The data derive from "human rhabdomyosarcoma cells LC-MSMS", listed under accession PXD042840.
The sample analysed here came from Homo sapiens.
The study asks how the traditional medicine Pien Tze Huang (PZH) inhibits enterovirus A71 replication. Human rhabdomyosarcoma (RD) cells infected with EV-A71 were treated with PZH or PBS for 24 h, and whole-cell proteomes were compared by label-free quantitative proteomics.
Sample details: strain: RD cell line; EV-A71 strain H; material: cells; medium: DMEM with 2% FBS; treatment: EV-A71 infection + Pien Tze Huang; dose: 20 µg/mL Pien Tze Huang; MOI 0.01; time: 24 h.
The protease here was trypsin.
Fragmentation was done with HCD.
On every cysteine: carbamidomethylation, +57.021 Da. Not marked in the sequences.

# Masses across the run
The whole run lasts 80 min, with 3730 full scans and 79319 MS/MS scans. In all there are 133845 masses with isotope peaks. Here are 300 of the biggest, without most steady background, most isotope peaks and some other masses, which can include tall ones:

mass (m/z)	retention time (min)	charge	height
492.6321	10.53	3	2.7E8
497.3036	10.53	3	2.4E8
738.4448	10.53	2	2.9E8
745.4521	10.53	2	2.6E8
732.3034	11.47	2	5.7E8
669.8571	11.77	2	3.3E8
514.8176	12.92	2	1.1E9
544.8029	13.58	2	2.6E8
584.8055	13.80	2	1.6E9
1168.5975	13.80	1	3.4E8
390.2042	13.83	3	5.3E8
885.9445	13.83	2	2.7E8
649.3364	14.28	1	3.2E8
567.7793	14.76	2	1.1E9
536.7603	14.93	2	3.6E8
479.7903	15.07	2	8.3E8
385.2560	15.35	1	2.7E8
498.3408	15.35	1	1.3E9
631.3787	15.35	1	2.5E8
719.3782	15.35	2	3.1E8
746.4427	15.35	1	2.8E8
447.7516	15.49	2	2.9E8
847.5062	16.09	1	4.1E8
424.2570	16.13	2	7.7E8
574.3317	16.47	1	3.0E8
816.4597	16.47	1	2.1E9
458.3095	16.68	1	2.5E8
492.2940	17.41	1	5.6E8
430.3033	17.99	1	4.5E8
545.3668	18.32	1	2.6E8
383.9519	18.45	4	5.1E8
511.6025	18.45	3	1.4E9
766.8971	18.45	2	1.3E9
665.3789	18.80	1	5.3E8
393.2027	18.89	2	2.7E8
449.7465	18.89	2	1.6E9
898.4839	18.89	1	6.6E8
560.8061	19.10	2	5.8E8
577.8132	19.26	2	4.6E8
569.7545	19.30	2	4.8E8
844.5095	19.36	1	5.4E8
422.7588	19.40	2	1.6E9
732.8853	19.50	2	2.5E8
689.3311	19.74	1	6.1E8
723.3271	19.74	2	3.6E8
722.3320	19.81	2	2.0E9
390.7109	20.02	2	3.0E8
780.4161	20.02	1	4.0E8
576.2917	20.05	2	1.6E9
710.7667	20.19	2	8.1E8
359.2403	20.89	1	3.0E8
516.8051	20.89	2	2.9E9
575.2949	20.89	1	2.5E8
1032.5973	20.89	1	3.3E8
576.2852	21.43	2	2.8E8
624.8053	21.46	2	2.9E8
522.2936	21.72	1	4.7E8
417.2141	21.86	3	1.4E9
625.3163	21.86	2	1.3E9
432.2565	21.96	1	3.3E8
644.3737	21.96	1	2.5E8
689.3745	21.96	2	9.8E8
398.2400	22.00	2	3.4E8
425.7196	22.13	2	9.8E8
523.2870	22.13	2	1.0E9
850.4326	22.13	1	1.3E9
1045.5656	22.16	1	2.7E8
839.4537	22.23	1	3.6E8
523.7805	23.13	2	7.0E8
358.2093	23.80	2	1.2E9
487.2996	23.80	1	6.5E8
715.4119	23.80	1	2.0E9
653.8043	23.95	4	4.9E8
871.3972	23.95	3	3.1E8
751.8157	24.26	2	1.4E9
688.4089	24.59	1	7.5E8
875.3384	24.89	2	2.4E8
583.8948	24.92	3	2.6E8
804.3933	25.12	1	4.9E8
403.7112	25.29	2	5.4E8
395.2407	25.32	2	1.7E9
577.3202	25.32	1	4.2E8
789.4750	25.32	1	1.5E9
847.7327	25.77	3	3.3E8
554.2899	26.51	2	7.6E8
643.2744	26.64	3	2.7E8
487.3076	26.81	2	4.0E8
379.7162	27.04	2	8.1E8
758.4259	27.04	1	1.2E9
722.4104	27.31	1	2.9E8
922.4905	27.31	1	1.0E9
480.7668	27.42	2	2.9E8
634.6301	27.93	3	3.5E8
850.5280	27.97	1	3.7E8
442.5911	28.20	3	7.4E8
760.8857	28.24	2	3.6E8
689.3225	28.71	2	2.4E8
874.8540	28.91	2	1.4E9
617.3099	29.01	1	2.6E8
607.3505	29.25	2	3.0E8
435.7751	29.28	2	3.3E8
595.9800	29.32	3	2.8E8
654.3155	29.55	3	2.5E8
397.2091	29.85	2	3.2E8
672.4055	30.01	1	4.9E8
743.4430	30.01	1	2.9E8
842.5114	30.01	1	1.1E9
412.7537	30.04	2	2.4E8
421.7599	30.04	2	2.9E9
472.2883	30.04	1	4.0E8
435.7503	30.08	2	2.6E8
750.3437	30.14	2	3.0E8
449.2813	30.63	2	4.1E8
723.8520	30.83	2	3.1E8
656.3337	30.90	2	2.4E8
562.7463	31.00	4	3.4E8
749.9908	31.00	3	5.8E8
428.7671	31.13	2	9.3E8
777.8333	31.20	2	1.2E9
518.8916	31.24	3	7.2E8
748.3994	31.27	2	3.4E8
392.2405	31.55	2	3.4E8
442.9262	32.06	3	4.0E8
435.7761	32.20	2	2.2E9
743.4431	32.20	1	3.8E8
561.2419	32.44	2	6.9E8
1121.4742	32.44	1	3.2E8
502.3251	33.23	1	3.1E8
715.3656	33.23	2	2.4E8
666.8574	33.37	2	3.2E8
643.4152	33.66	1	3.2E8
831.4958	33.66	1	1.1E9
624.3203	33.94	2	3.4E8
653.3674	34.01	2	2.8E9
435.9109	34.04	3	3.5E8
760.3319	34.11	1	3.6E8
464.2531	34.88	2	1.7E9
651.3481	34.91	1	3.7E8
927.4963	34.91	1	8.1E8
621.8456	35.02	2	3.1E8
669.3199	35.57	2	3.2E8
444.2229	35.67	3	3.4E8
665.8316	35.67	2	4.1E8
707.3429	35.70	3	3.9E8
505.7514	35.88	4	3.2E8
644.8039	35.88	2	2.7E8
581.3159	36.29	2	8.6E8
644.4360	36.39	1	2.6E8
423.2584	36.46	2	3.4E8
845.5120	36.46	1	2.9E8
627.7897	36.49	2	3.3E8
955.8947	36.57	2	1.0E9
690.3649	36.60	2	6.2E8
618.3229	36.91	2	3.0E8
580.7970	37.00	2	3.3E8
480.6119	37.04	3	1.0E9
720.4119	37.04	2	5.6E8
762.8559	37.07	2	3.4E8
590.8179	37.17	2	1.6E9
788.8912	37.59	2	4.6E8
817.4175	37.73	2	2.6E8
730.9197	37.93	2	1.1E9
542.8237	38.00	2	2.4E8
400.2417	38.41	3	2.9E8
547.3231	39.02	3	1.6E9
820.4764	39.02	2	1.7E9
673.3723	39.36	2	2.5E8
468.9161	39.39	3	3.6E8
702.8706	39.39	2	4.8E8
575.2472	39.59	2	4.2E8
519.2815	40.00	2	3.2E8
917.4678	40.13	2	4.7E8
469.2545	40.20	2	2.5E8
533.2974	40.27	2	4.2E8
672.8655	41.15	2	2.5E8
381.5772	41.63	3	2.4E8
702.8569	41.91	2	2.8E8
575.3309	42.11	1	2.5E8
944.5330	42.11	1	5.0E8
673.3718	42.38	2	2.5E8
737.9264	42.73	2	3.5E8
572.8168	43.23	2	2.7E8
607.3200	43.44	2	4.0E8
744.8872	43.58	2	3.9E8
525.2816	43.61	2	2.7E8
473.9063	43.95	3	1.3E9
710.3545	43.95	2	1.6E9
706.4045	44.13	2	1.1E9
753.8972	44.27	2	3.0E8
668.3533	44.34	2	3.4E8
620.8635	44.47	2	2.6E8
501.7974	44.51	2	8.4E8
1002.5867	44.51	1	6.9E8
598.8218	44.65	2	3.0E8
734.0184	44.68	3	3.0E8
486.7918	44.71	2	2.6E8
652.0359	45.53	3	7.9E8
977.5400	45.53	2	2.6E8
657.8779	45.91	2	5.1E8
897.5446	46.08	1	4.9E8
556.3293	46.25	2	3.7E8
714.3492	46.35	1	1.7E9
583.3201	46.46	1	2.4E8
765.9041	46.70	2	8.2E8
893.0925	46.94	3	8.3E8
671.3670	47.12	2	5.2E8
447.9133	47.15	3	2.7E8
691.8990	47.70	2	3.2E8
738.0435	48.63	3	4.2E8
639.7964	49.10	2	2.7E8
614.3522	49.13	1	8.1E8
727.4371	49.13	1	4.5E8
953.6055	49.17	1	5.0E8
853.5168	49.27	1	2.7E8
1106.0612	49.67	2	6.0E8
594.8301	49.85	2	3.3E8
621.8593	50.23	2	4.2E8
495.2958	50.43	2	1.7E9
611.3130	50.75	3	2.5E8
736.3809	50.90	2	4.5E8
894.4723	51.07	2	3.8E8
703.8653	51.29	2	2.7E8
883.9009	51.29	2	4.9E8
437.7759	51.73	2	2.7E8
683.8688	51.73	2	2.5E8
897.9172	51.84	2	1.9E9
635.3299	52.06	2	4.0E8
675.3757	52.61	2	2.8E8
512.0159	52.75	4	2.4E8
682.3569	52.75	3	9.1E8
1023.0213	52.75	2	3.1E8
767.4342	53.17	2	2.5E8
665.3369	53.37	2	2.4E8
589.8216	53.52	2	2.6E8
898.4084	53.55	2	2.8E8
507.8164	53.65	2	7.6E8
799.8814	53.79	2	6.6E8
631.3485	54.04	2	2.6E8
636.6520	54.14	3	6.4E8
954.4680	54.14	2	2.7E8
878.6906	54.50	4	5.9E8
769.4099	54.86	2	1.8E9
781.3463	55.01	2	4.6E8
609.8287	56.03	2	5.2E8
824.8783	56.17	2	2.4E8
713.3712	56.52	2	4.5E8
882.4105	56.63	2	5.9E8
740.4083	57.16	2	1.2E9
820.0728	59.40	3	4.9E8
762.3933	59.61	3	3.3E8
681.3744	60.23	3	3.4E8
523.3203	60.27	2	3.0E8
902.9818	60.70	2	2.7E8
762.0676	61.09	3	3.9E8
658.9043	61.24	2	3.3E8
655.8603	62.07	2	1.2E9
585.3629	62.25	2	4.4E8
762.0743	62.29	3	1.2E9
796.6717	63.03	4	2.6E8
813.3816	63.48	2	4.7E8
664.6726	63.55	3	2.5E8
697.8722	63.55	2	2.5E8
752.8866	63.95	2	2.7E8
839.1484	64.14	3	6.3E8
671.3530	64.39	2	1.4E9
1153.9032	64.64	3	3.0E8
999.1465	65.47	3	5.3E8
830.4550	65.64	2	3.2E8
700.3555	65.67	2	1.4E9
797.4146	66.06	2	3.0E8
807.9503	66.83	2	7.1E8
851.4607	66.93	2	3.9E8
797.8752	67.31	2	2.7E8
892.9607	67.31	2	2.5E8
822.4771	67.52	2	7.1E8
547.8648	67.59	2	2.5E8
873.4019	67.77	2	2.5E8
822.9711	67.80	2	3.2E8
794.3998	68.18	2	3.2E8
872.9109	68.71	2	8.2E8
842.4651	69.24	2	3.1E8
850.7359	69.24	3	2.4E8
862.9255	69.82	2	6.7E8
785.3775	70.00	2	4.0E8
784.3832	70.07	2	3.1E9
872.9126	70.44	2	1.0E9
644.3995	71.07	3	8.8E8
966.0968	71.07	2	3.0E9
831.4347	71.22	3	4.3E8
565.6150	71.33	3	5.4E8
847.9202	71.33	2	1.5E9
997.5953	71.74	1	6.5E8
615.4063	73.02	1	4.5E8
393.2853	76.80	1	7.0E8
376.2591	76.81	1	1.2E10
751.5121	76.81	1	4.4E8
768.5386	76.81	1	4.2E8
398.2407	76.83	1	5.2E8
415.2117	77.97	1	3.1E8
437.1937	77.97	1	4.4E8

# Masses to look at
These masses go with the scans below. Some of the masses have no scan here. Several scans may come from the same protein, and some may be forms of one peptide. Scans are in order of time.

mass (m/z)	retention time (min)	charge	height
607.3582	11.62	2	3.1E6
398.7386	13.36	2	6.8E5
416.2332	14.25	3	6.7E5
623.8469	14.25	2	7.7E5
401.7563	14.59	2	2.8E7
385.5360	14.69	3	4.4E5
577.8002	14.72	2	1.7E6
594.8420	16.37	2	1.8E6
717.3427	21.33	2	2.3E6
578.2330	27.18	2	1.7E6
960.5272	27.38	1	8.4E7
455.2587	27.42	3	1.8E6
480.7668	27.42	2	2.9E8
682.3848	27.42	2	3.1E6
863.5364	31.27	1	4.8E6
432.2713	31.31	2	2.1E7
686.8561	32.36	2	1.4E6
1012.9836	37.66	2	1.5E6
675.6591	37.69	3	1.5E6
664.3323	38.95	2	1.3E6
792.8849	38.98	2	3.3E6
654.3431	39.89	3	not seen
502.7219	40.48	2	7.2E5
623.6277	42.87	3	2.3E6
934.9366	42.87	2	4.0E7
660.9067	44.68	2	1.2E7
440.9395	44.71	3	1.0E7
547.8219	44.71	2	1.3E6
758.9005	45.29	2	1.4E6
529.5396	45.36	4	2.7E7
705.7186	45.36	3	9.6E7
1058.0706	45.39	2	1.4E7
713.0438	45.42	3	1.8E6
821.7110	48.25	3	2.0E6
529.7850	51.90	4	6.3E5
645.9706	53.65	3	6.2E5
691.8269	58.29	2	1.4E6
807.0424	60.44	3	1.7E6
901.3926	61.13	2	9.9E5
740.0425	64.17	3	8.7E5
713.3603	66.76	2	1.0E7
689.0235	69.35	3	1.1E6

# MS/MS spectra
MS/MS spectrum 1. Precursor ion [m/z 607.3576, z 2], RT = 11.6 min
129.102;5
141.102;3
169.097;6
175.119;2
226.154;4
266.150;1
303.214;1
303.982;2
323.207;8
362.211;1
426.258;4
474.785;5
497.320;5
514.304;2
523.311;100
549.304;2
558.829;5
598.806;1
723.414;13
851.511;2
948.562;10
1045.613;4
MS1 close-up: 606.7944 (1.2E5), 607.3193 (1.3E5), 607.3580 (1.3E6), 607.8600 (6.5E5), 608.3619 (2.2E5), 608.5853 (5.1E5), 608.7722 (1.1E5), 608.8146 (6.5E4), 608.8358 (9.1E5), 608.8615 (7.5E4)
First choice: PAPPKPEPKPR - tentative, 55%; PAPPKPEPRPK - tentative, 40%
Annotation, assuming the first:
- 175.119: y(1)
- 497.320: y(4)
- 723.414: y(6)
- 362.211: y(6)++
- 851.511: y(7)
- 426.258: y(7)++
- 948.562: y(8)
- 474.785: y(8)++
- 1045.613: y(9)
- 523.311: y(9)++
- 558.829: y(10)++
- 169.097: b(2)
- 266.150: b(3)
- 514.304: y(9)-H2O++
- 141.102: a(2)
- 226.154: internal-PK
- 323.207: internal-PPK
- 549.304: internal-PPKPE

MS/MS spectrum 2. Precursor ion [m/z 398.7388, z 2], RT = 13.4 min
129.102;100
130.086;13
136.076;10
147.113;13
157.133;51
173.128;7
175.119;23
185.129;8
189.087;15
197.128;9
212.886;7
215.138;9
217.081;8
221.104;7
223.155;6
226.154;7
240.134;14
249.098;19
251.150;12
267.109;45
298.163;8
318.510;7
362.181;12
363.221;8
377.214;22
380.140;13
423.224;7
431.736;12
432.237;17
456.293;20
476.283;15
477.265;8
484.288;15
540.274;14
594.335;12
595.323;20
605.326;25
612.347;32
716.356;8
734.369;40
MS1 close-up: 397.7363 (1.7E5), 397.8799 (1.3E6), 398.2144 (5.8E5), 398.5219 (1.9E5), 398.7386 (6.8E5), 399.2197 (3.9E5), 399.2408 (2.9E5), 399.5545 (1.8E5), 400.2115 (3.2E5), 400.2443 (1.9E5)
First choice: ALQSHLK - good, 95%
Annotation:
- 147.113: y(1)
- 484.288: y(4)
- 612.347: y(5)
- 363.221: y(6)++
- 185.129: b(2)
- 129.102: y(1)-H2O
- 130.086: y(1)-NH3
- 594.335: y(5)-H2O
- 595.323: y(5)-NH3
- 298.163: y(5)-NH3++
- 157.133: a(2)

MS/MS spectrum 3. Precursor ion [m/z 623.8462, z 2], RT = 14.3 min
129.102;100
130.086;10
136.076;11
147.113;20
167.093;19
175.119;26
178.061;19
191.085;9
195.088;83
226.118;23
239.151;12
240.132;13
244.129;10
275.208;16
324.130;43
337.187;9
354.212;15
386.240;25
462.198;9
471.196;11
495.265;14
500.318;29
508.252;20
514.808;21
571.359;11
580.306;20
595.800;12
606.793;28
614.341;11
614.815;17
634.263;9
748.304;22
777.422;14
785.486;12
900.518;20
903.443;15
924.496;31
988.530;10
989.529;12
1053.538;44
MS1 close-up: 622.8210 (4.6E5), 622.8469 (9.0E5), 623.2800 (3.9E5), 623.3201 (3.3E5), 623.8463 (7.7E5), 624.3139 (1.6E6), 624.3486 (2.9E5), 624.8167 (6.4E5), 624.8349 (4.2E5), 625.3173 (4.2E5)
First choice: SMKDTLGKPAAK - firm, 99%
Annotation:
- 147.113: y(1)
- 386.240: y(4)
- 571.359: y(6)
- 785.486: y(8)
- 900.518: y(9)
- 514.808: y(10)++
- 462.198: b(4)
- 129.102: y(1)-H2O
- 130.086: y(1)-NH3
- 191.085: a(2)
Another precursor seems to contribute: GHEFYNPQKK, 2+, precursor 624.31. Ions: b(2) 195.088, y(2) 275.208, b(3) 324.130, b(4) 471.196, y(4) 500.318, b(5) 634.263, b(6) 748.304, y(6) 777.422, y(7) 924.496, y(8) 1053.538

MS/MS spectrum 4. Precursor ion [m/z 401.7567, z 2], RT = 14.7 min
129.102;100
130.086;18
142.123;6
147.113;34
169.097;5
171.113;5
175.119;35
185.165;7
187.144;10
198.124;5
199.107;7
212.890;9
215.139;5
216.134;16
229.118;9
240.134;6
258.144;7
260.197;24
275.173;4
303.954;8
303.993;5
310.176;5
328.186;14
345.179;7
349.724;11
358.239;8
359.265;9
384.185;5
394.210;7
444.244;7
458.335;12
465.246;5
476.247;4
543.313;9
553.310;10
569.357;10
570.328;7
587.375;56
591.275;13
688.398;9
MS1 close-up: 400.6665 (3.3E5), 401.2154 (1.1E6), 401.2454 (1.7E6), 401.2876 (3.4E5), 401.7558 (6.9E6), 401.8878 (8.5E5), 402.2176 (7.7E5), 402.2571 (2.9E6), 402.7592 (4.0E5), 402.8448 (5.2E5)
First choice: SKLDLVK - speculative, 30%; KSVEVLK - speculative, 25%
Annotation, assuming the first:
- 147.113: y(1)
- 359.265: y(3)
- 587.375: y(5)
- 358.239: y(6)++
- 216.134: b(2)
- 444.244: b(4)
- 129.102: y(1)-H2O
- 130.086: y(1)-NH3
- 349.724: y(6)-NH3++
- 198.124: b(2)-H2O
- 199.107: b(2)-NH3
- 328.186: internal-DLV

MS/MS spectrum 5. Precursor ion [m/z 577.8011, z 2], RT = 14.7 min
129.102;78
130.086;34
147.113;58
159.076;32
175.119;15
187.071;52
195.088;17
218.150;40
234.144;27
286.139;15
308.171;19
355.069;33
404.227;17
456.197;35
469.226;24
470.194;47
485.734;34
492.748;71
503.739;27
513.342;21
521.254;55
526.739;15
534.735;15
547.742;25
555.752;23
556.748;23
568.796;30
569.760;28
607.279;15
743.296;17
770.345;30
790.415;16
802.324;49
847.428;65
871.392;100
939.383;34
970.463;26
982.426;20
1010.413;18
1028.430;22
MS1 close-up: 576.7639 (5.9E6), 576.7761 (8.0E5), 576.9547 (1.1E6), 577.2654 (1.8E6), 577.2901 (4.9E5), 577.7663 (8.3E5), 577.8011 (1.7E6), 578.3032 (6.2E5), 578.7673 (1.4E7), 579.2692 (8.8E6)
First choice: IGHGGTLDSAAR - firm, 99%
Annotation:
- 175.119: y(1)
- 404.227: y(4)
- 790.415: y(8)
- 847.428: y(9)
- 492.748: y(10)++
- 521.254: y(11)++
- 308.171: b(3)
- 568.796: parent-H2O++

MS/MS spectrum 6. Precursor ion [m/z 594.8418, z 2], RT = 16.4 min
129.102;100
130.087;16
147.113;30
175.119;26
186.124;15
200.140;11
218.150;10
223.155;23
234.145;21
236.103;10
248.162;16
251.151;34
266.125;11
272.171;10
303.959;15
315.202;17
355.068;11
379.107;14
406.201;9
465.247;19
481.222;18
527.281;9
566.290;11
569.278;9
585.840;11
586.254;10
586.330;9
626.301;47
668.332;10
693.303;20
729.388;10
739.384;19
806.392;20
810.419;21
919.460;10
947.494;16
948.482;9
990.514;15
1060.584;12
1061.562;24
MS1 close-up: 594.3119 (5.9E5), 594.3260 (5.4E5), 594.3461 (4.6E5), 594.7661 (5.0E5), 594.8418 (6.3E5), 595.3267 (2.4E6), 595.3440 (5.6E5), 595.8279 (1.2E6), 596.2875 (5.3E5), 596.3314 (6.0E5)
First choice: KLGTHYQITK - good, 90%
Annotation:
- 147.113: y(1)
- 248.162: y(2)
- 947.494: y(8)
- 1060.584: y(9)
- 129.102: y(1)-H2O
- 130.087: y(1)-NH3
- 465.247: y(8)-H2O++
- 810.419: b(7)-H2O
- 406.201: b(7)-NH3++
- 585.840: parent-H2O++
- 586.330: parent-NH3++

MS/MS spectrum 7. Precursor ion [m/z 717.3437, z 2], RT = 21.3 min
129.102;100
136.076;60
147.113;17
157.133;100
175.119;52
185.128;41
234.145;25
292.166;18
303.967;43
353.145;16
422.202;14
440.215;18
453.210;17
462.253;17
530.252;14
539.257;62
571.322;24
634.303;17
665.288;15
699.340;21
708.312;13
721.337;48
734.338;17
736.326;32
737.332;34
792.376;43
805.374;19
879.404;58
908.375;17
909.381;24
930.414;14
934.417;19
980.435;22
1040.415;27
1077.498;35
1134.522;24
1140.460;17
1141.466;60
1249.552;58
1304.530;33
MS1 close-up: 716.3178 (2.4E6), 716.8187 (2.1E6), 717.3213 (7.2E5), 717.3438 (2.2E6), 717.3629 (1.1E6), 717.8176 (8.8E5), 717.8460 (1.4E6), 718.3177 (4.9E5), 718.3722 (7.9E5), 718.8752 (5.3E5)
First choice: AIN[+0.9840]GPTSASGDDISK - firm, 99%
Annotation:
- 147.113: y(1)
- 234.145: y(2)
- 462.253: y(4)
- 634.303: y(6)
- 721.337: y(7)
- 792.376: y(8)
- 879.404: y(9)
- 1077.498: y(11)
- 539.257: y(11)++
- 1134.522: y(12)
- 1249.552: y(13)
- 185.128: b(2)
- 129.102: y(1)-H2O
- 530.252: y(11)-H2O++
- 157.133: a(2)

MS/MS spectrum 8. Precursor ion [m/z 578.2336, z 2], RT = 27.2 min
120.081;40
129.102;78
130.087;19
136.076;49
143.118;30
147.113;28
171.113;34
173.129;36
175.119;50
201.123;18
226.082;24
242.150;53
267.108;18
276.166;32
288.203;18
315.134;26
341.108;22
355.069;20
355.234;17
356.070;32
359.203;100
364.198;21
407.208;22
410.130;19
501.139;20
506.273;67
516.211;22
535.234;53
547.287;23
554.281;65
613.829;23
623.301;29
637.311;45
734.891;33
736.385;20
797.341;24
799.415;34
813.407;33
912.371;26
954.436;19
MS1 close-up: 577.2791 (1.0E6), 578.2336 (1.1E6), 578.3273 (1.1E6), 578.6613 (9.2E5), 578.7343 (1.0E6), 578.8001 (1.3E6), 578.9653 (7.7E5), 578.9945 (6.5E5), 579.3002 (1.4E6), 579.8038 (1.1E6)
First choice: ENDCMFPSR - firm, 99%
Annotation:
- 175.119: y(1)
- 359.203: y(3)
- 506.273: y(4)
- 637.311: y(5)
- 797.341: y(6)
- 912.371: y(7)
- 226.082: b(2)-H2O
- 341.108: b(3)-H2O
- 501.139: b(4)-H2O
- 120.081: Imm-F

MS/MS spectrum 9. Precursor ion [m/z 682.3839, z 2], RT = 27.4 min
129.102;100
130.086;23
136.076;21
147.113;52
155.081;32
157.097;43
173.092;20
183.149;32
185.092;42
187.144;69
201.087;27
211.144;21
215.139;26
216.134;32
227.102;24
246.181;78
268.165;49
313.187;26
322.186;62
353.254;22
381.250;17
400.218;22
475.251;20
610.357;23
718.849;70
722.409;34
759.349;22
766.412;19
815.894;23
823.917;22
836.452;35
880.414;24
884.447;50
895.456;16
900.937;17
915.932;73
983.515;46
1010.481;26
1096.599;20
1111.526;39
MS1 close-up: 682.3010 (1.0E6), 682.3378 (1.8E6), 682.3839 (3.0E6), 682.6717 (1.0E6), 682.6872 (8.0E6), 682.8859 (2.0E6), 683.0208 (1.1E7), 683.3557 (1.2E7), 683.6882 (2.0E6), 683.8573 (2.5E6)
First choice: GPLLVSTESHPVK - firm, 99%
Annotation:
- 147.113: y(1)
- 246.181: y(2)
- 884.447: y(8)
- 983.515: y(9)
- 1096.599: y(10)
- 155.081: b(2)
- 268.165: b(3)
- 381.250: b(4)
- 129.102: y(1)-H2O
- 130.086: y(1)-NH3
- 353.254: a(4)

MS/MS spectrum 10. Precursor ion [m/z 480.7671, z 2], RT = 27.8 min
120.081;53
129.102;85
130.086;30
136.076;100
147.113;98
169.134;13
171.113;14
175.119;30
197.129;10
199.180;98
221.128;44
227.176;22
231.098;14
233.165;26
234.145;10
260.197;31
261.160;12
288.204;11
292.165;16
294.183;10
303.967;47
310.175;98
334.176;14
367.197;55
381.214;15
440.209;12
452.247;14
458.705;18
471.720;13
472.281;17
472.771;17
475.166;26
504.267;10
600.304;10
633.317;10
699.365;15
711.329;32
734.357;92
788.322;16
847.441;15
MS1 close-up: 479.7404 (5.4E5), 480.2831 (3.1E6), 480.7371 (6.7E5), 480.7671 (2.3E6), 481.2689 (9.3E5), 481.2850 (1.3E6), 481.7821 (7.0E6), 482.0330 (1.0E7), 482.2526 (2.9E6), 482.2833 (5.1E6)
First choice: LITEEDLK - firm, 99%
Annotation:
- 147.113: y(1)
- 260.197: y(2)
- 504.267: y(4)
- 734.357: y(6)
- 847.441: y(7)
- 227.176: b(2)
- 129.102: y(1)-H2O
- 130.086: y(1)-NH3
- 199.180: a(2)
- 475.166: internal-TEED

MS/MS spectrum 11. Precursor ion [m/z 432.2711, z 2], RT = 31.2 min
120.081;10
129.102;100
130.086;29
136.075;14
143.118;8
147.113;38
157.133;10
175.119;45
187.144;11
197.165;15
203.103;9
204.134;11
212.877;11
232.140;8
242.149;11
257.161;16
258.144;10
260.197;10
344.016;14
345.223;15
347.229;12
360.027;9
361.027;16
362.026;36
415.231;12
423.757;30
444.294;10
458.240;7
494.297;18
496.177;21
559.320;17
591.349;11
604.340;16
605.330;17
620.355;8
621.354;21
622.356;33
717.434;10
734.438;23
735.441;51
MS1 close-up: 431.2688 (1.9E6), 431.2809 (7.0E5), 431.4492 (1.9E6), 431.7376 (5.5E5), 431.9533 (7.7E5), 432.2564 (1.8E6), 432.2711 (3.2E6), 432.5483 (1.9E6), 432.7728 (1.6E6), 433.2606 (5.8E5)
First choice: KLQFSLK - firm, 99%
Annotation:
- 147.113: y(1)
- 260.197: y(2)
- 347.229: y(3)
- 494.297: y(4)
- 622.356: y(5)
- 735.441: y(6)
- 604.340: b(5)
- 717.434: b(6)
- 129.102: y(1)-H2O
- 130.086: y(1)-NH3
- 605.330: y(5)-NH3
- 423.757: parent-NH3++
- 120.081: Imm-F

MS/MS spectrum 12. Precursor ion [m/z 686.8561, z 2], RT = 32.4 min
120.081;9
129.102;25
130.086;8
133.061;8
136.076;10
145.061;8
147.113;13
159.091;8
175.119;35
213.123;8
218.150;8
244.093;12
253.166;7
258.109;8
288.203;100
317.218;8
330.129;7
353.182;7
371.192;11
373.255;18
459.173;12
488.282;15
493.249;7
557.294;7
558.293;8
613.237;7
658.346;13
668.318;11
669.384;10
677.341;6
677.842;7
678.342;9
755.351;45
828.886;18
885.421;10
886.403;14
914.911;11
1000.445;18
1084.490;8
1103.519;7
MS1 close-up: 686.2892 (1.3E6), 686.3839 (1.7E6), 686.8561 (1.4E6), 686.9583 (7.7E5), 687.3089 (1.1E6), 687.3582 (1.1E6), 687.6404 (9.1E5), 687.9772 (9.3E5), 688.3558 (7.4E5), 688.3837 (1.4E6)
First choice: IRDQAWDDVVR - good, 90%
Annotation:
- 175.119: y(1)
- 373.255: y(3)
- 488.282: y(4)
- 1103.519: y(9)
- 885.421: b(7)
- 1000.445: b(8)
- 253.166: b(2)-NH3
- 677.842: parent-H2O++
- 678.342: parent-NH3++
- 330.129: internal-DDV
- 159.091: Imm-W

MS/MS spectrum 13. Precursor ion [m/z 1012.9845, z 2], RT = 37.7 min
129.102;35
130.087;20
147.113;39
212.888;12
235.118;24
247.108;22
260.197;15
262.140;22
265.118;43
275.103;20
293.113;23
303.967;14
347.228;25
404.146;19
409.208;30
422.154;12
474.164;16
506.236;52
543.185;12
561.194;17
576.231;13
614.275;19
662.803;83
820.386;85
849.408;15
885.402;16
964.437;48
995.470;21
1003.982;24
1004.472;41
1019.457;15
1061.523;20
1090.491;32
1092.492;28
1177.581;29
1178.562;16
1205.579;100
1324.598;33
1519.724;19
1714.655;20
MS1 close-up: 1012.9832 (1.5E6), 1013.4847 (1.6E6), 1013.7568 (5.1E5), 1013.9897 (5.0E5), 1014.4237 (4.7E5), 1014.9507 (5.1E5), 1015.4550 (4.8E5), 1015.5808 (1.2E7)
First choice: RYADLTEDQLPSCESLK - firm, 99%
Annotation:
- 147.113: y(1)
- 260.197: y(2)
- 347.228: y(3)
- 820.386: y(7)
- 1061.523: y(9)
- 1519.724: y(13)
- 506.236: b(4)
- 849.408: b(7)
- 964.437: b(8)
- 1092.492: b(9)
- 1205.579: b(10)
- 129.102: y(1)-H2O
- 130.087: y(1)-NH3
- 1177.581: a(10)
- 1003.982: parent-H2O++
- 1004.472: parent-NH3++
- 474.164: internal-PSCE
- 561.194: internal-PSCES

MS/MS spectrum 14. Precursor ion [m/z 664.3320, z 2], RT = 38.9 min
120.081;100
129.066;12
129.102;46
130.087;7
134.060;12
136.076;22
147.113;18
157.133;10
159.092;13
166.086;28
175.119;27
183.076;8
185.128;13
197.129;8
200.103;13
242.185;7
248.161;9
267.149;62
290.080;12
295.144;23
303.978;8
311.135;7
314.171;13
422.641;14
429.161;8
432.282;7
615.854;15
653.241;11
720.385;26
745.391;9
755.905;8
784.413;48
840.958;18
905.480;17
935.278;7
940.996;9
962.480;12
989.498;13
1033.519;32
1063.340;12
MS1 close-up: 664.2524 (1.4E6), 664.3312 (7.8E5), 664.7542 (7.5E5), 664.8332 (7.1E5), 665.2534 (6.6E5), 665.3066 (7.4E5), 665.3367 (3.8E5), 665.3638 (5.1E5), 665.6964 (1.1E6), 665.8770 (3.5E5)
First choice: FFADDTQAALTK - good, 90%
Annotation:
- 147.113: y(1)
- 248.161: y(2)
- 432.282: y(4)
- 962.480: y(9)
- 1033.519: y(10)
- 295.144: b(2)
- 129.102: y(1)-H2O
- 130.087: y(1)-NH3
- 267.149: a(2)
- 120.081: Imm-F

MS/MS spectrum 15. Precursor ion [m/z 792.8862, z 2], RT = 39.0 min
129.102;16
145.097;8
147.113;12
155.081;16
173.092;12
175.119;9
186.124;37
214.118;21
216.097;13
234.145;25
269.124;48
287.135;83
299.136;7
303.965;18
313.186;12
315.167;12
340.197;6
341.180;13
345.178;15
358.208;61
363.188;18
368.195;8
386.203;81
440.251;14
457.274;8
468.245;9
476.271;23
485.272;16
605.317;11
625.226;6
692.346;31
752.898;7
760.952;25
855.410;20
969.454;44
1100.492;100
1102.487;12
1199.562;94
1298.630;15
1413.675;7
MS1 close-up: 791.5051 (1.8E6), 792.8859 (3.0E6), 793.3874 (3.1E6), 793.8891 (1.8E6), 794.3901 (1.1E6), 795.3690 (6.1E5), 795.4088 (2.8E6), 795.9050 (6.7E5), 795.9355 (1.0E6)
First choice: ATNVVMNYSEIESK - firm, 99%
Annotation:
- 147.113: y(1)
- 234.145: y(2)
- 363.188: y(3)
- 476.271: y(4)
- 605.317: y(5)
- 692.346: y(6)
- 855.410: y(7)
- 969.454: y(8)
- 1100.492: y(9)
- 1199.562: y(10)
- 1298.630: y(11)
- 173.092: b(2)
- 287.135: b(3)
- 386.203: b(4)
- 485.272: b(5)
- 129.102: y(1)-H2O
- 345.178: y(3)-H2O
- 155.081: b(2)-H2O
- 269.124: b(3)-H2O
- 368.195: b(4)-H2O
- 468.245: b(5)-NH3
- 145.097: a(2)
- 358.208: a(4)
- 457.274: a(5)
- 186.124: internal-NV-CO
- 214.118: internal-NV
- 216.097: internal-TN
- 313.186: internal-NVV
- 315.167: internal-TNV

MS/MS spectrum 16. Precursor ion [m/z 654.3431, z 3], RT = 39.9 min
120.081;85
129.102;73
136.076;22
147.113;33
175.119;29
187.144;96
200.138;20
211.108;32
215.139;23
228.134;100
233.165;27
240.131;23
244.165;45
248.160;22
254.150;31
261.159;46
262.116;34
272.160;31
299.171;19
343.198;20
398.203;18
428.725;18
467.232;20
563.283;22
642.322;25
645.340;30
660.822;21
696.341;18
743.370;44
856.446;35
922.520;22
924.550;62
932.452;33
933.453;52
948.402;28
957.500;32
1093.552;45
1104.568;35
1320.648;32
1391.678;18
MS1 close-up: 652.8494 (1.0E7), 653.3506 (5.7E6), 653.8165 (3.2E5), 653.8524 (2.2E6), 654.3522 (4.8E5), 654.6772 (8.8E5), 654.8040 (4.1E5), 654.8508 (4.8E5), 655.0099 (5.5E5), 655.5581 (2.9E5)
First choice: VQASLAAN[+0.9840]TFTITGHAETK - firm, 98%
Annotation:
- 147.113: y(1)
- 248.160: y(2)
- 642.322: y(6)
- 743.370: y(7)
- 856.446: y(8)
- 428.725: y(8)++
- 957.500: y(9)
- 1104.568: y(10)
- 1320.648: y(12)
- 660.822: y(12)++
- 1391.678: y(13)
- 696.341: y(13)++
- 228.134: b(2)
- 299.171: b(3)
- 129.102: y(1)-H2O
- 211.108: b(2)-NH3
- 200.138: a(2)
- 187.144: internal-TI-CO
- 215.139: internal-TI
- 254.150: internal-ASL-H2O
- 272.160: internal-ASL
- 343.198: internal-ASLA
- 120.081: Imm-F

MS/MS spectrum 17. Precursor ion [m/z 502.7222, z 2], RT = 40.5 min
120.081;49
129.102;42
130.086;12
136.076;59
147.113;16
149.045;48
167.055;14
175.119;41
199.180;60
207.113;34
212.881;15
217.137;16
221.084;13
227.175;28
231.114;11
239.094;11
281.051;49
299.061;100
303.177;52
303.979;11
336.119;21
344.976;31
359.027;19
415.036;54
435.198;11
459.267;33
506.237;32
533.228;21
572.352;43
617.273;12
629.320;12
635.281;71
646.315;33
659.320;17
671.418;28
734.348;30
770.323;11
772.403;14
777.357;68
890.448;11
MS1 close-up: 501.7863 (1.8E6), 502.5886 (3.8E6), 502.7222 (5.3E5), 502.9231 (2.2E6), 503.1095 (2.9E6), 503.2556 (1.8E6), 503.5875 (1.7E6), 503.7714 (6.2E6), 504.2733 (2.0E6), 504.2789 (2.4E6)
First choice: SFANFMCK - good, 90%
Annotation:
- 147.113: y(1)
- 770.323: y(6)
- 129.102: y(1)-H2O
- 130.086: y(1)-NH3
- 207.113: a(2)
- 120.081: Imm-F
Another precursor seems to contribute: VKEGMNIVEAMER, 3+, precursor 502.59. Ions: y(1) 175.119, y(4) 506.237, y(5) 635.281, b(6) 659.320, y(6) 734.348, b(7) 772.403

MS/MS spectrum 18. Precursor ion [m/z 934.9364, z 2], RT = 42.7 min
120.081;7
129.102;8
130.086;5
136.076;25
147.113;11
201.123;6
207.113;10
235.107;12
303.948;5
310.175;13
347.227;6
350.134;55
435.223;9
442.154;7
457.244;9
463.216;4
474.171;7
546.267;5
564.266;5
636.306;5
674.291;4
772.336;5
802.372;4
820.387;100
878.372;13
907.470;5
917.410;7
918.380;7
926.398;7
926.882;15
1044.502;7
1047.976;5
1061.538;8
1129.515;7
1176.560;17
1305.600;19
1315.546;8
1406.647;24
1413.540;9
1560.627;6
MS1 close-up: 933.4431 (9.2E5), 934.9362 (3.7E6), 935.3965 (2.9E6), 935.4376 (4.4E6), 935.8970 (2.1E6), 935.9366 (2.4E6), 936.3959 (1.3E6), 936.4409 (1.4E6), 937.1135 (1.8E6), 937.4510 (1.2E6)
Against scan 13, the neutral mass is about 156.10 Da lighter. Shared peaks include scan 13's y(1), y(3), y(7) and y(9). Shifted by that mass: scan 13's b(4) to 350.134 (b(3) here).
First choice: YADLTEDQLPSCESLK - firm, 99%
Annotation:
- 147.113: y(1)
- 347.227: y(3)
- 636.306: y(5)
- 820.387: y(7)
- 1061.538: y(9)
- 1176.560: y(10)
- 1305.600: y(11)
- 1406.647: y(12)
- 235.107: b(2)
- 350.134: b(3)
- 463.216: b(4)
- 564.266: b(5)
- 129.102: y(1)-H2O
- 130.086: y(1)-NH3
- 802.372: y(7)-H2O
- 1044.502: y(9)-NH3
- 918.380: b(8)-H2O
- 1129.515: b(10)-NH3
- 207.113: a(2)
- 435.223: a(4)
- 201.123: internal-SL
- 136.076: Imm-Y

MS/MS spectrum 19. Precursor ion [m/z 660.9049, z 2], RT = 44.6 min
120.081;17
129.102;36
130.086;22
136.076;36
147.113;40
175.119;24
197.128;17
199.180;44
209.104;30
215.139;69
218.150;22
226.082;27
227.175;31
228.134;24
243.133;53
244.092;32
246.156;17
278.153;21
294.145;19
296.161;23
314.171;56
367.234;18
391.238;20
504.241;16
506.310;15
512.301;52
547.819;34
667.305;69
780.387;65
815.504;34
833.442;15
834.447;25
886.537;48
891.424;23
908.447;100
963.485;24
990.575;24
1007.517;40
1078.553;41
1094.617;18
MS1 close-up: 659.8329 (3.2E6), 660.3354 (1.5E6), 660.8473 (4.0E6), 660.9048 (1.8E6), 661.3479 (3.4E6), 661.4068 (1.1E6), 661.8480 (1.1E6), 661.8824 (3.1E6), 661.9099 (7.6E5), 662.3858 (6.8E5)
First choice: LIAHAGSLLNLAK - firm, 99%
Annotation:
- 147.113: y(1)
- 218.150: y(2)
- 815.504: y(8)
- 886.537: y(9)
- 512.301: y(10)++
- 547.819: y(11)++
- 227.175: b(2)
- 506.310: b(5)
- 990.575: b(10)
- 129.102: y(1)-H2O
- 130.086: y(1)-NH3
- 199.180: a(2)
Another precursor seems to contribute: ELAVQIYEEAR, 2+, precursor 660.85. Ions: y(1) 175.119, b(2) 243.133, y(2) 246.156, b(3) 314.171, y(4) 504.241, y(5) 667.305, y(6) 780.387, y(7) 908.447, y(8) 1007.517, y(9) 1078.553

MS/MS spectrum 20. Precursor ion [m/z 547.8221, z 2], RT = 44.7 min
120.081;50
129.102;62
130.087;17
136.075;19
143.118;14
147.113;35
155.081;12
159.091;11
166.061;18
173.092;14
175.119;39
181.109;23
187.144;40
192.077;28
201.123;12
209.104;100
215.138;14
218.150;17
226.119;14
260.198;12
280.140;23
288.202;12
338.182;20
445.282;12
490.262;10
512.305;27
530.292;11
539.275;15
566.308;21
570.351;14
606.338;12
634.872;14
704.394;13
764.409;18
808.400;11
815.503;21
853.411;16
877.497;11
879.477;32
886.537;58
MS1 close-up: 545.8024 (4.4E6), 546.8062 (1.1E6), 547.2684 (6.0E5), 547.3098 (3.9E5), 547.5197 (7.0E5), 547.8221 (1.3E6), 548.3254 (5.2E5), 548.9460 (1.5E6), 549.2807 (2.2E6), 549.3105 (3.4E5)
Against scan 19, this peptide measures about 226.17 Da lighter. The two peak together, so the shorter may have broken off the longer in the ion source. Recurring here: that scan's y(1), y(2), y(8), y(9) and y(10)++. Moved by the same mass: scan 19's b(5) to 280.140 (b(3) here), b(10) to 764.409 (b(8) here).
First choice: AHAGSLLNLAK - firm, 99%
Annotation:
- 147.113: y(1)
- 218.150: y(2)
- 445.282: y(4)
- 815.503: y(8)
- 886.537: y(9)
- 512.305: y(10)++
- 209.104: b(2)
- 280.140: b(3)
- 764.409: b(8)
- 877.497: b(9)
- 129.102: y(1)-H2O
- 130.087: y(1)-NH3
- 201.123: y(2)-NH3
- 181.109: a(2)

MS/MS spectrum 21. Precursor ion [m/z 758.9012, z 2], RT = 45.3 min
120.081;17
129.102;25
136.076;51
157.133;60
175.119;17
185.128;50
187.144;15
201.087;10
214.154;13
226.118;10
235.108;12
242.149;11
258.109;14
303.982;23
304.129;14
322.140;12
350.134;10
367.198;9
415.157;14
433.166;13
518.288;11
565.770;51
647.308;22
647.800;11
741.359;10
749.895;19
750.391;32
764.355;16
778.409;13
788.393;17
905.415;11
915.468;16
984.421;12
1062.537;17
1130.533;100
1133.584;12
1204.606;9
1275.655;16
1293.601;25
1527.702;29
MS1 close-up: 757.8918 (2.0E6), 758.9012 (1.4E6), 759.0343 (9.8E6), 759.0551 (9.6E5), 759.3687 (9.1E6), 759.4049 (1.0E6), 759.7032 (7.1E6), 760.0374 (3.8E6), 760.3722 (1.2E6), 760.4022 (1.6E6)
First choice: QLAAAFHEEFVVR - firm, 99%
Annotation:
- 175.119: y(1)
- 778.409: y(6)
- 915.468: y(7)
- 1062.537: y(8)
- 1133.584: y(9)
- 1204.606: y(10)
- 1275.655: y(11)
- 242.149: b(2)
- 367.198: b(4)-NH3
- 214.154: a(2)
- 749.895: parent-H2O++
- 750.391: parent-NH3++
- 120.081: Imm-F

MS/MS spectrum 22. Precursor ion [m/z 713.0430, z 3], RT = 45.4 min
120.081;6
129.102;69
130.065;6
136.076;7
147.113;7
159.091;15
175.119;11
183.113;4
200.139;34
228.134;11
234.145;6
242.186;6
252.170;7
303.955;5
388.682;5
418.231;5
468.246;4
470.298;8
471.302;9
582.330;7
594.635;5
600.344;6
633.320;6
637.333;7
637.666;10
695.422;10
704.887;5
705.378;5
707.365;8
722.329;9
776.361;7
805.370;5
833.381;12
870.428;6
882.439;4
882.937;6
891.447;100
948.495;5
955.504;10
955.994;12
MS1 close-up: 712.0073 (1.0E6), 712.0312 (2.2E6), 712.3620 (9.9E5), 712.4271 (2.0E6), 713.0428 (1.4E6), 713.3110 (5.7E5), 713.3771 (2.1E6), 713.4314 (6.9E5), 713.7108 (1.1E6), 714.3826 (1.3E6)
First choice: NLKPIKPMQFLGDEETVR and a sodium ion in place of a proton (+21.982 Da), position not fixed by the fragments - tentative, 40%
Annotation:
- 175.119: y(1)
- 633.320: y(5)
- 722.329: y(12)++
- 891.447: y(15)++
- 594.635: y(15)+++
- 637.333: y(16)+++
- 228.134: b(2)
- 882.439: y(15)-H2O++
- 882.937: y(15)-NH3++
- 200.139: a(2)
- 707.365: parent-NH3+++
- 242.186: internal-LK
- 120.081: Imm-F
- 637.666: y(16)+++ iso1

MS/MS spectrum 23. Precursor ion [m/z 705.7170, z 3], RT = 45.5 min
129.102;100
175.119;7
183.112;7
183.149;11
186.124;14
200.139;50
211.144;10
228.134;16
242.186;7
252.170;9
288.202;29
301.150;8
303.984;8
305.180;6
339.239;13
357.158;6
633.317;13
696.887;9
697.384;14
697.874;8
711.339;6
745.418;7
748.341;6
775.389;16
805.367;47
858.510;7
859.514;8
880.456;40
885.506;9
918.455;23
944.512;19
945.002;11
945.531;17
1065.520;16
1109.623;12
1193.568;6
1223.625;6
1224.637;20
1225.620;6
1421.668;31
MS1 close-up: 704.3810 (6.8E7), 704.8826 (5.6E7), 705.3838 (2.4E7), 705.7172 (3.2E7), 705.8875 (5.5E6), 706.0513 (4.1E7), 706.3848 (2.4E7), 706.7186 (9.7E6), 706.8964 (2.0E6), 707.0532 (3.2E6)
First choice: NLKPIKPMQFLGDEETVR - firm, 99%
Annotation:
- 175.119: y(1)
- 633.317: y(5)
- 748.341: y(6)
- 805.367: y(7)
- 918.455: y(8)
- 1065.520: y(9)
- 1193.568: y(10)
- 1421.668: y(12)
- 711.339: y(12)++
- 775.389: y(13)++
- 880.456: y(15)++
- 944.512: y(16)++
- 228.134: b(2)
- 200.139: a(2)
- 183.149: internal-PI-CO
- 211.144: internal-PI
- 242.186: internal-LK
- 339.239: internal-LKP
- 357.158: internal-PMQ

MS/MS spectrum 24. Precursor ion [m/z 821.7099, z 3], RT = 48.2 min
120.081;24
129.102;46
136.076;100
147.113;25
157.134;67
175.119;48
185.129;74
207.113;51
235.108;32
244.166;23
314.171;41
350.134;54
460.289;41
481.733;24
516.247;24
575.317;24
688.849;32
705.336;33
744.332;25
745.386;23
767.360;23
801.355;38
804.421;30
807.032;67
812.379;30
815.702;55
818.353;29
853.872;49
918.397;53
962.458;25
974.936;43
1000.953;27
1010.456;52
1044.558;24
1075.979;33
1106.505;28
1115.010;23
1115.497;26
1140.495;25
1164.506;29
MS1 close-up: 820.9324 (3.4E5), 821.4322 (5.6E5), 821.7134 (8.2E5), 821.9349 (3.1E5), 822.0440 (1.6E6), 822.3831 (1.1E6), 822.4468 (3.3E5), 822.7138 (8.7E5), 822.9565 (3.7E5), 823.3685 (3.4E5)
First choice: YADLTEDQLPSCESLKDTIAR, carrying a calcium ion in place of two protons (+37.947 Da) at an undetermined site - tentative, 40%
Annotation:
- 175.119: y(1)
- 460.289: y(4)
- 575.317: y(5)
- 688.849: y(12)++
- 745.386: y(13)++
- 1000.953: y(17)++
- 705.336: y(18)+++
- 1115.010: y(19)++
- 235.108: b(2)
- 350.134: b(3)
- 1106.505: y(19)-NH3++
- 207.113: a(2)
- 815.702: parent-H2O+++
- 136.076: Imm-Y

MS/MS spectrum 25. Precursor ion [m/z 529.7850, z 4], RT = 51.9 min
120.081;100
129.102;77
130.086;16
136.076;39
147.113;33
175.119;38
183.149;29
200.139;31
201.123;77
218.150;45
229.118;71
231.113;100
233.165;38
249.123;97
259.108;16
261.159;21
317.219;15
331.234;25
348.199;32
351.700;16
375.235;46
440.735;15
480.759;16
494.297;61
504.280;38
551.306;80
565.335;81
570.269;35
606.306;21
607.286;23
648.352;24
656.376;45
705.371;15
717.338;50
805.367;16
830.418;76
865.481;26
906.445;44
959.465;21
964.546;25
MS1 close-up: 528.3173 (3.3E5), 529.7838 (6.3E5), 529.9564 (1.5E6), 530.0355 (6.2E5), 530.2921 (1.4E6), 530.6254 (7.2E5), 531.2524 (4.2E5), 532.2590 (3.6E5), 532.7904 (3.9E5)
Compared with scan 23, the neutral mass is about 0.98 Da heavier. Shared peaks include scan 23's y(1) and y(7). Moved by the same mass: scan 23's b(2) to 229.118.
First choice: N[+0.9840]LKPIKPMQFLGDEETVR - good, 85%
Annotation:
- 175.119: y(1)
- 375.235: y(3)
- 504.280: y(4)
- 805.367: y(7)
- 229.118: b(2)
- 656.376: b(11)++
- 201.123: a(2)
- 120.081: Imm-F

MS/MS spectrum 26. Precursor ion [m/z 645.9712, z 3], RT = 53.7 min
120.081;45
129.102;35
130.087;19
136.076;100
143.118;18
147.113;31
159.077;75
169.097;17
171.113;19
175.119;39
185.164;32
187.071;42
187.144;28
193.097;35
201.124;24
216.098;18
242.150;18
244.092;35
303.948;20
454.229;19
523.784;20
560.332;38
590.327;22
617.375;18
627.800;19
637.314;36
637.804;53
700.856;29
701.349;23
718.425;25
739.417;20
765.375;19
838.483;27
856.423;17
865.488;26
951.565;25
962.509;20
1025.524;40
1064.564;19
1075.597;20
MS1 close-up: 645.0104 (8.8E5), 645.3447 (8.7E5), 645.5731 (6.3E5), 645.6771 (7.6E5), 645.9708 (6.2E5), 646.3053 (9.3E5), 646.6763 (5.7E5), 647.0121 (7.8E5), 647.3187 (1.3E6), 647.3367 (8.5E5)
First choice: DAGYEFDICFTSVQKR - firm, 99%
Annotation:
- 175.119: y(1)
- 617.375: y(5)
- 718.425: y(6)
- 865.488: y(7)
- 1025.524: y(8)
- 700.856: y(11)++
- 765.375: y(12)++
- 187.071: b(2)
- 244.092: b(3)
- 159.077: a(2)
- 216.098: a(3)
- 120.081: Imm-F
- 136.076: Imm-Y

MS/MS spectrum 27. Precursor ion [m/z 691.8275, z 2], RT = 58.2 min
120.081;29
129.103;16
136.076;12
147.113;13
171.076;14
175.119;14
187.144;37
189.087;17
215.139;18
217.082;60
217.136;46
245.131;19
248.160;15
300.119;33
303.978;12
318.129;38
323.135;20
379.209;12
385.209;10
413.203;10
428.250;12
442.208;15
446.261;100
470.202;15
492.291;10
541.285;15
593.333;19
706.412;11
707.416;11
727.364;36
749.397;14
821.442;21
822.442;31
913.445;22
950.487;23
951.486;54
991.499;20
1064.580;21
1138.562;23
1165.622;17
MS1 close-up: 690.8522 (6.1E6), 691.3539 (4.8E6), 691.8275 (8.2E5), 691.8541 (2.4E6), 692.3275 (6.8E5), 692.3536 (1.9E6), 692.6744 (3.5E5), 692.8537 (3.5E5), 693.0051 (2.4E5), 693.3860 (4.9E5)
First choice: [-17.0265]-QNPFWWTHQR - firm, 99%
Annotation:
- 175.119: y(1)
- 541.285: y(4)
- 727.364: y(5)
- 913.445: y(6)
- 323.135: b(3)
- 470.202: b(4)
- 442.208: a(4)
- 120.081: Imm-F
Another precursor seems to contribute: TDTLEDLFPTTK, 2+, precursor 690.85. Ions: y(1) 147.113, b(2) 217.082, y(2) 248.160, b(3) 318.129, y(4) 446.261, y(5) 593.333, y(6) 706.412, y(7) 821.442, y(8) 950.487

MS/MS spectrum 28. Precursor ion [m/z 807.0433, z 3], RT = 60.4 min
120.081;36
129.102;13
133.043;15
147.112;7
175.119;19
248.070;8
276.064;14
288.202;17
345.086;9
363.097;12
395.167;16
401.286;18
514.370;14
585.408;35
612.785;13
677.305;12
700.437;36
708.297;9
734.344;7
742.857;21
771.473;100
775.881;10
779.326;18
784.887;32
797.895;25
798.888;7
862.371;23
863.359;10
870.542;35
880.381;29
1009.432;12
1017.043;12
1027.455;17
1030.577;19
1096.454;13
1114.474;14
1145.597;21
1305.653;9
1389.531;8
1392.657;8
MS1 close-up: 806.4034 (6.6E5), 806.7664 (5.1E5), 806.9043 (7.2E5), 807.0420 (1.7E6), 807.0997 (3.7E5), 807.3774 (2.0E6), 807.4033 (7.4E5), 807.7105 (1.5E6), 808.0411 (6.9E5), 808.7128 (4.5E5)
First choice: DAAHPSEATFSCDCVADALILR - firm, 99%
Annotation:
- 175.119: y(1)
- 288.202: y(2)
- 401.286: y(3)
- 514.370: y(4)
- 585.408: y(5)
- 700.437: y(6)
- 771.473: y(7)
- 870.542: y(8)
- 1030.577: y(9)
- 1145.597: y(10)
- 1392.657: y(12)
- 395.167: b(4)
- 708.297: b(7)
- 779.326: b(8)
- 880.381: b(9)
- 1027.455: b(10)
- 1114.474: b(11)
- 1389.531: b(13)
- 862.371: b(9)-H2O
- 1009.432: b(10)-H2O
- 1096.454: b(11)-H2O
- 248.070: internal-SC
- 276.064: internal-CD
- 345.086: internal-SCD-H2O
- 363.097: internal-SCD
- 120.081: Imm-F
- 133.043: Imm-C(cam)

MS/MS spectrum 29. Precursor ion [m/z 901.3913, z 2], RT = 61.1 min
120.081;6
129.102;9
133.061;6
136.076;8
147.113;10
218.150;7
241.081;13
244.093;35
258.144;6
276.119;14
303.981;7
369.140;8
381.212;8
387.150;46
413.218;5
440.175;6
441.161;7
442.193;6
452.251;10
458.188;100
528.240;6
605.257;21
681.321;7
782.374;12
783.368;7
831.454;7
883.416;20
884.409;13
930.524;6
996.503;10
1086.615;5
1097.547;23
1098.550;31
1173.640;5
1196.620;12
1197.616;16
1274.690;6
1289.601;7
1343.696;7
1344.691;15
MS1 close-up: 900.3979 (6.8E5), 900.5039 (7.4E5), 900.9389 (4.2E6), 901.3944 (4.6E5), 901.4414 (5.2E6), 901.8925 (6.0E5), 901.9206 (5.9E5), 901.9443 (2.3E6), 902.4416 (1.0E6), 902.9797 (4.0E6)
First choice: DAGYEFDICFTSVQK with a sodium ion in place of a proton (+21.982 Da); the site is not settled - tentative, 40%
Annotation:
- 147.113: y(1)
- 244.093: b(3)
- 129.102: y(1)-H2O
- 258.144: y(2)-NH3
- 120.081: Imm-F
- 136.076: Imm-Y

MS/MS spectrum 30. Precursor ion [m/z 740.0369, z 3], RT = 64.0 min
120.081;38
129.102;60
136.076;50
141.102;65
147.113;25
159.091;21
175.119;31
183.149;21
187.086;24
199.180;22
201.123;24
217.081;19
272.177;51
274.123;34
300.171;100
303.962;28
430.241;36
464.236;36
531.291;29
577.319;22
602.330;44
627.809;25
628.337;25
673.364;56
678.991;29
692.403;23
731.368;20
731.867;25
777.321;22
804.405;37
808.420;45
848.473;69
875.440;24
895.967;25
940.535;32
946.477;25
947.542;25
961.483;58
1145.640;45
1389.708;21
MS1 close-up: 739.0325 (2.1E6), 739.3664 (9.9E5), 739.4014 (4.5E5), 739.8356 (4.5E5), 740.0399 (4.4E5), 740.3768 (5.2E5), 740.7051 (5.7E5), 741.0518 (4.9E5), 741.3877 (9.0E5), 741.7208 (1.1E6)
First choice: TDTSPVLETAGTVAAMAATPSAR - good, 90%
Annotation:
- 175.119: y(1)
- 430.241: y(4)
- 531.291: y(5)
- 602.330: y(6)
- 673.364: y(7)
- 804.405: y(8)
- 875.440: y(9)
- 946.477: y(10)
- 217.081: b(2)
- 274.123: internal-AAM

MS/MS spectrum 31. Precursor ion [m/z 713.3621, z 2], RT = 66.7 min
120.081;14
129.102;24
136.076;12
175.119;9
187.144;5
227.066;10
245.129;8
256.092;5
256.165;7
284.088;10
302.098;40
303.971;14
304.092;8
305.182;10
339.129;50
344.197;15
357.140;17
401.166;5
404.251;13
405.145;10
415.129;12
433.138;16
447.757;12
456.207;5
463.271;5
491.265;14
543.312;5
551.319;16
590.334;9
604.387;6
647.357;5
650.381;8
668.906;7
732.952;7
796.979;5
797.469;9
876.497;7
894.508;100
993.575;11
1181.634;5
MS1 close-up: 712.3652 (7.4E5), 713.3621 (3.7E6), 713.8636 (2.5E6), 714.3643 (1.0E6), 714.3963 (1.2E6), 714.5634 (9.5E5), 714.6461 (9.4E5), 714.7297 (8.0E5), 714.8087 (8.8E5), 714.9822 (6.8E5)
First choice: EDGMVPFVFVGTK - firm, 99%
Annotation:
- 305.182: y(3)
- 404.251: y(4)
- 551.319: y(5)
- 650.381: y(6)
- 894.508: y(8)
- 447.757: y(8)++
- 993.575: y(9)
- 1181.634: y(11)
- 302.098: b(3)
- 433.138: b(4)
- 129.102: y(1)-H2O
- 876.497: y(8)-H2O
- 227.066: b(2)-H2O
- 284.088: b(3)-H2O
- 415.129: b(4)-H2O
- 405.145: a(4)
- 245.129: internal-PF
- 344.197: internal-VPF
- 491.265: internal-PFVF
- 590.334: internal-PFVFV
- 647.357: internal-PFVFVG
- 120.081: Imm-F

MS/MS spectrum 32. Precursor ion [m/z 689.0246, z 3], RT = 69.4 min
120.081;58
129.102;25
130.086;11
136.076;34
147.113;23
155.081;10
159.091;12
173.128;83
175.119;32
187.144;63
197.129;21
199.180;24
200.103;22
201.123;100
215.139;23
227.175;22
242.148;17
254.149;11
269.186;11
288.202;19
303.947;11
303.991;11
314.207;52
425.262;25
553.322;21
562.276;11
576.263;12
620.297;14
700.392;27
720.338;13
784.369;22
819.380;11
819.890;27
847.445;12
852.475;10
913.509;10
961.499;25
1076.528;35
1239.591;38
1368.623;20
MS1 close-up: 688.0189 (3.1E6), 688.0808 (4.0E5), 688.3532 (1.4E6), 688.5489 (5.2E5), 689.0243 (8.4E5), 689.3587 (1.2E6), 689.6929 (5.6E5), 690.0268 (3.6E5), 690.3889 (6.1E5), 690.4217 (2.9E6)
First choice: SLLLAGAAEYDNFFQHLR - firm, 99%
Annotation:
- 175.119: y(1)
- 288.202: y(2)
- 425.262: y(3)
- 553.322: y(4)
- 700.392: y(5)
- 961.499: y(7)
- 1076.528: y(8)
- 1239.591: y(9)
- 620.297: y(9)++
- 1368.623: y(10)
- 720.338: y(11)++
- 784.369: y(13)++
- 819.890: y(14)++
- 201.123: b(2)
- 314.207: b(3)
- 173.128: a(2)
- 199.180: internal-LL-CO
- 200.103: internal-AGA
- 227.175: internal-LL
- 242.148: internal-LAG
- 120.081: Imm-F
- 136.076: Imm-Y

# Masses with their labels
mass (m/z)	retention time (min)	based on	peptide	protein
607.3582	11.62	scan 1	PAPPKPEPKPR (uncertain)	HMGN3, if the peptide is right
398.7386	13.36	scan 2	ALQSHLK	CLASP1
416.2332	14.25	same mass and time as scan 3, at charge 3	SMKDTLGKPAAK	POGLUT1
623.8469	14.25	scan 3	SMKDTLGKPAAK	POGLUT1
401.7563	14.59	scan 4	SKLDLVK (only a guess)	-
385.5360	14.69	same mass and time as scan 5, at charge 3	IGHGGTLDSAAR	TRUB1
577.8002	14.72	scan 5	IGHGGTLDSAAR	TRUB1
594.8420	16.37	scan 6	KLGTHYQITK	POGLUT1
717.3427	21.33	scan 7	AIN[+0.9840]GPTSASGDDISK	FXR1
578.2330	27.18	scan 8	ENDCMFPSR	POGLUT1
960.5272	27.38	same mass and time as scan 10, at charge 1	LITEEDLK	UFL1
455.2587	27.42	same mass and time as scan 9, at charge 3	GPLLVSTESHPVK	RRP7A
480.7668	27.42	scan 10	LITEEDLK	UFL1
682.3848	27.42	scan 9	GPLLVSTESHPVK	RRP7A
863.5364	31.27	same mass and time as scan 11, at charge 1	KLQFSLK	BTF3
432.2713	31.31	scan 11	KLQFSLK	BTF3
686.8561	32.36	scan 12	IRDQAWDDVVR	MPHOSPH10
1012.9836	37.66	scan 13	RYADLTEDQLPSCESLK	PGAM1
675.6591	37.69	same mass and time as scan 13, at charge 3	RYADLTEDQLPSCESLK	PGAM1
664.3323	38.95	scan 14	FFADDTQAALTK	UFL1
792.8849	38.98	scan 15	ATNVVMNYSEIESK	CLINT1
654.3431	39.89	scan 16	VQASLAAN[+0.9840]TFTITGHAETK	BTF3
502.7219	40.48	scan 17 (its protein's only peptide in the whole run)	SFANFMCK	CIR1 (rests on one peptide)
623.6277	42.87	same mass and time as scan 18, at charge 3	YADLTEDQLPSCESLK	PGAM1
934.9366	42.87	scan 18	YADLTEDQLPSCESLK	PGAM1
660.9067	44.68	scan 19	LIAHAGSLLNLAK	NOP58
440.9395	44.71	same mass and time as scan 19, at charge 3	LIAHAGSLLNLAK	NOP58
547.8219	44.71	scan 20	AHAGSLLNLAK	NOP58
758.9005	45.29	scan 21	QLAAAFHEEFVVR	FXR1
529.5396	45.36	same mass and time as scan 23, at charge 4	NLKPIKPMQFLGDEETVR	PGAM1
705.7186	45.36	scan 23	NLKPIKPMQFLGDEETVR	PGAM1
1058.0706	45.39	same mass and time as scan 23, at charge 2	NLKPIKPMQFLGDEETVR	PGAM1
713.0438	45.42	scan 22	NLKPIKPMQFLGDEETVR plus a sodium ion in place of a proton (+21.982 Da), site not determined (only a guess)	PGAM1, if the peptide is right
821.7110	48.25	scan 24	YADLTEDQLPSCESLKDTIAR with a calcium ion in place of two protons (+37.947 Da) (unlocalised) (only a guess)	PGAM1, if the peptide is right
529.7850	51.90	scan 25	N[+0.9840]LKPIKPMQFLGDEETVR	PGAM1
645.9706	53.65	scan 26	DAGYEFDICFTSVQKR	PGAM1
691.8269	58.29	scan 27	[-17.0265]-QNPFWWTHQR	PRPF8
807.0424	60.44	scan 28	DAAHPSEATFSCDCVADALILR	NHEJ1
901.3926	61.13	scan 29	DAGYEFDICFTSVQK, carrying a sodium ion in place of a proton (+21.982 Da) at an undetermined site (only a guess)	PGAM1, if the peptide is right
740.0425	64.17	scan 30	TDTSPVLETAGTVAAMAATPSAR	TRUB1
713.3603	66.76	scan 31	EDGMVPFVFVGTK	FXR1
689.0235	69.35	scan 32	SLLLAGAAEYDNFFQHLR	CLASP1

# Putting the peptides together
- Scans 2 and 32: 2 peptides of CLIP-associating protein 1 (CLASP1, Q7Z460). These scans cover residues 350-367 and 535-541 of its 1538 residues.
- Scans 3, 6 and 8: 3 peptides of Protein O-glucosyltransferase 1 (POGLUT1, Q8NBL1). These scans cover residues 84-93, 99-107 and 244-255 of its 392 residues.
- Scans 5 and 30: 2 peptides of Pseudouridylate synthase TRUB1 (TRUB1, Q8WWH5). These scans cover residues 16-38 and 114-125 of its 349 residues.
- Scans 7, 21 and 31: 3 peptides of RNA-binding protein FXR1 (FXR1, P51114). These scans cover residues 214-226, 329-341 and 579-593 of its 621 residues.
- Scans 10 and 14: 2 peptides of E3 UFM1-protein ligase 1 (UFL1, O94874). These scans cover residues 395-402 and 560-571 of its 794 residues.
- Scans 11 and 16: 2 peptides of Transcription factor BTF3 (BTF3, P20290). These scans cover residues 87-93 and 123-141 of its 206 residues.
- Scans 13, 18, 23, 25 and 26: 4 peptides of Phosphoglycerate mutase 1 (PGAM1, P18669). These scans cover residues 47-62, 141-157 and 223-240 of its 254 residues. Scans 22, 24 and 29 may belong here too.
- Scans 19 and 20: 2 peptides of Nucleolar protein 58 (NOP58, Q9Y2X3). These scans cover residues 298-310 of its 529 residues.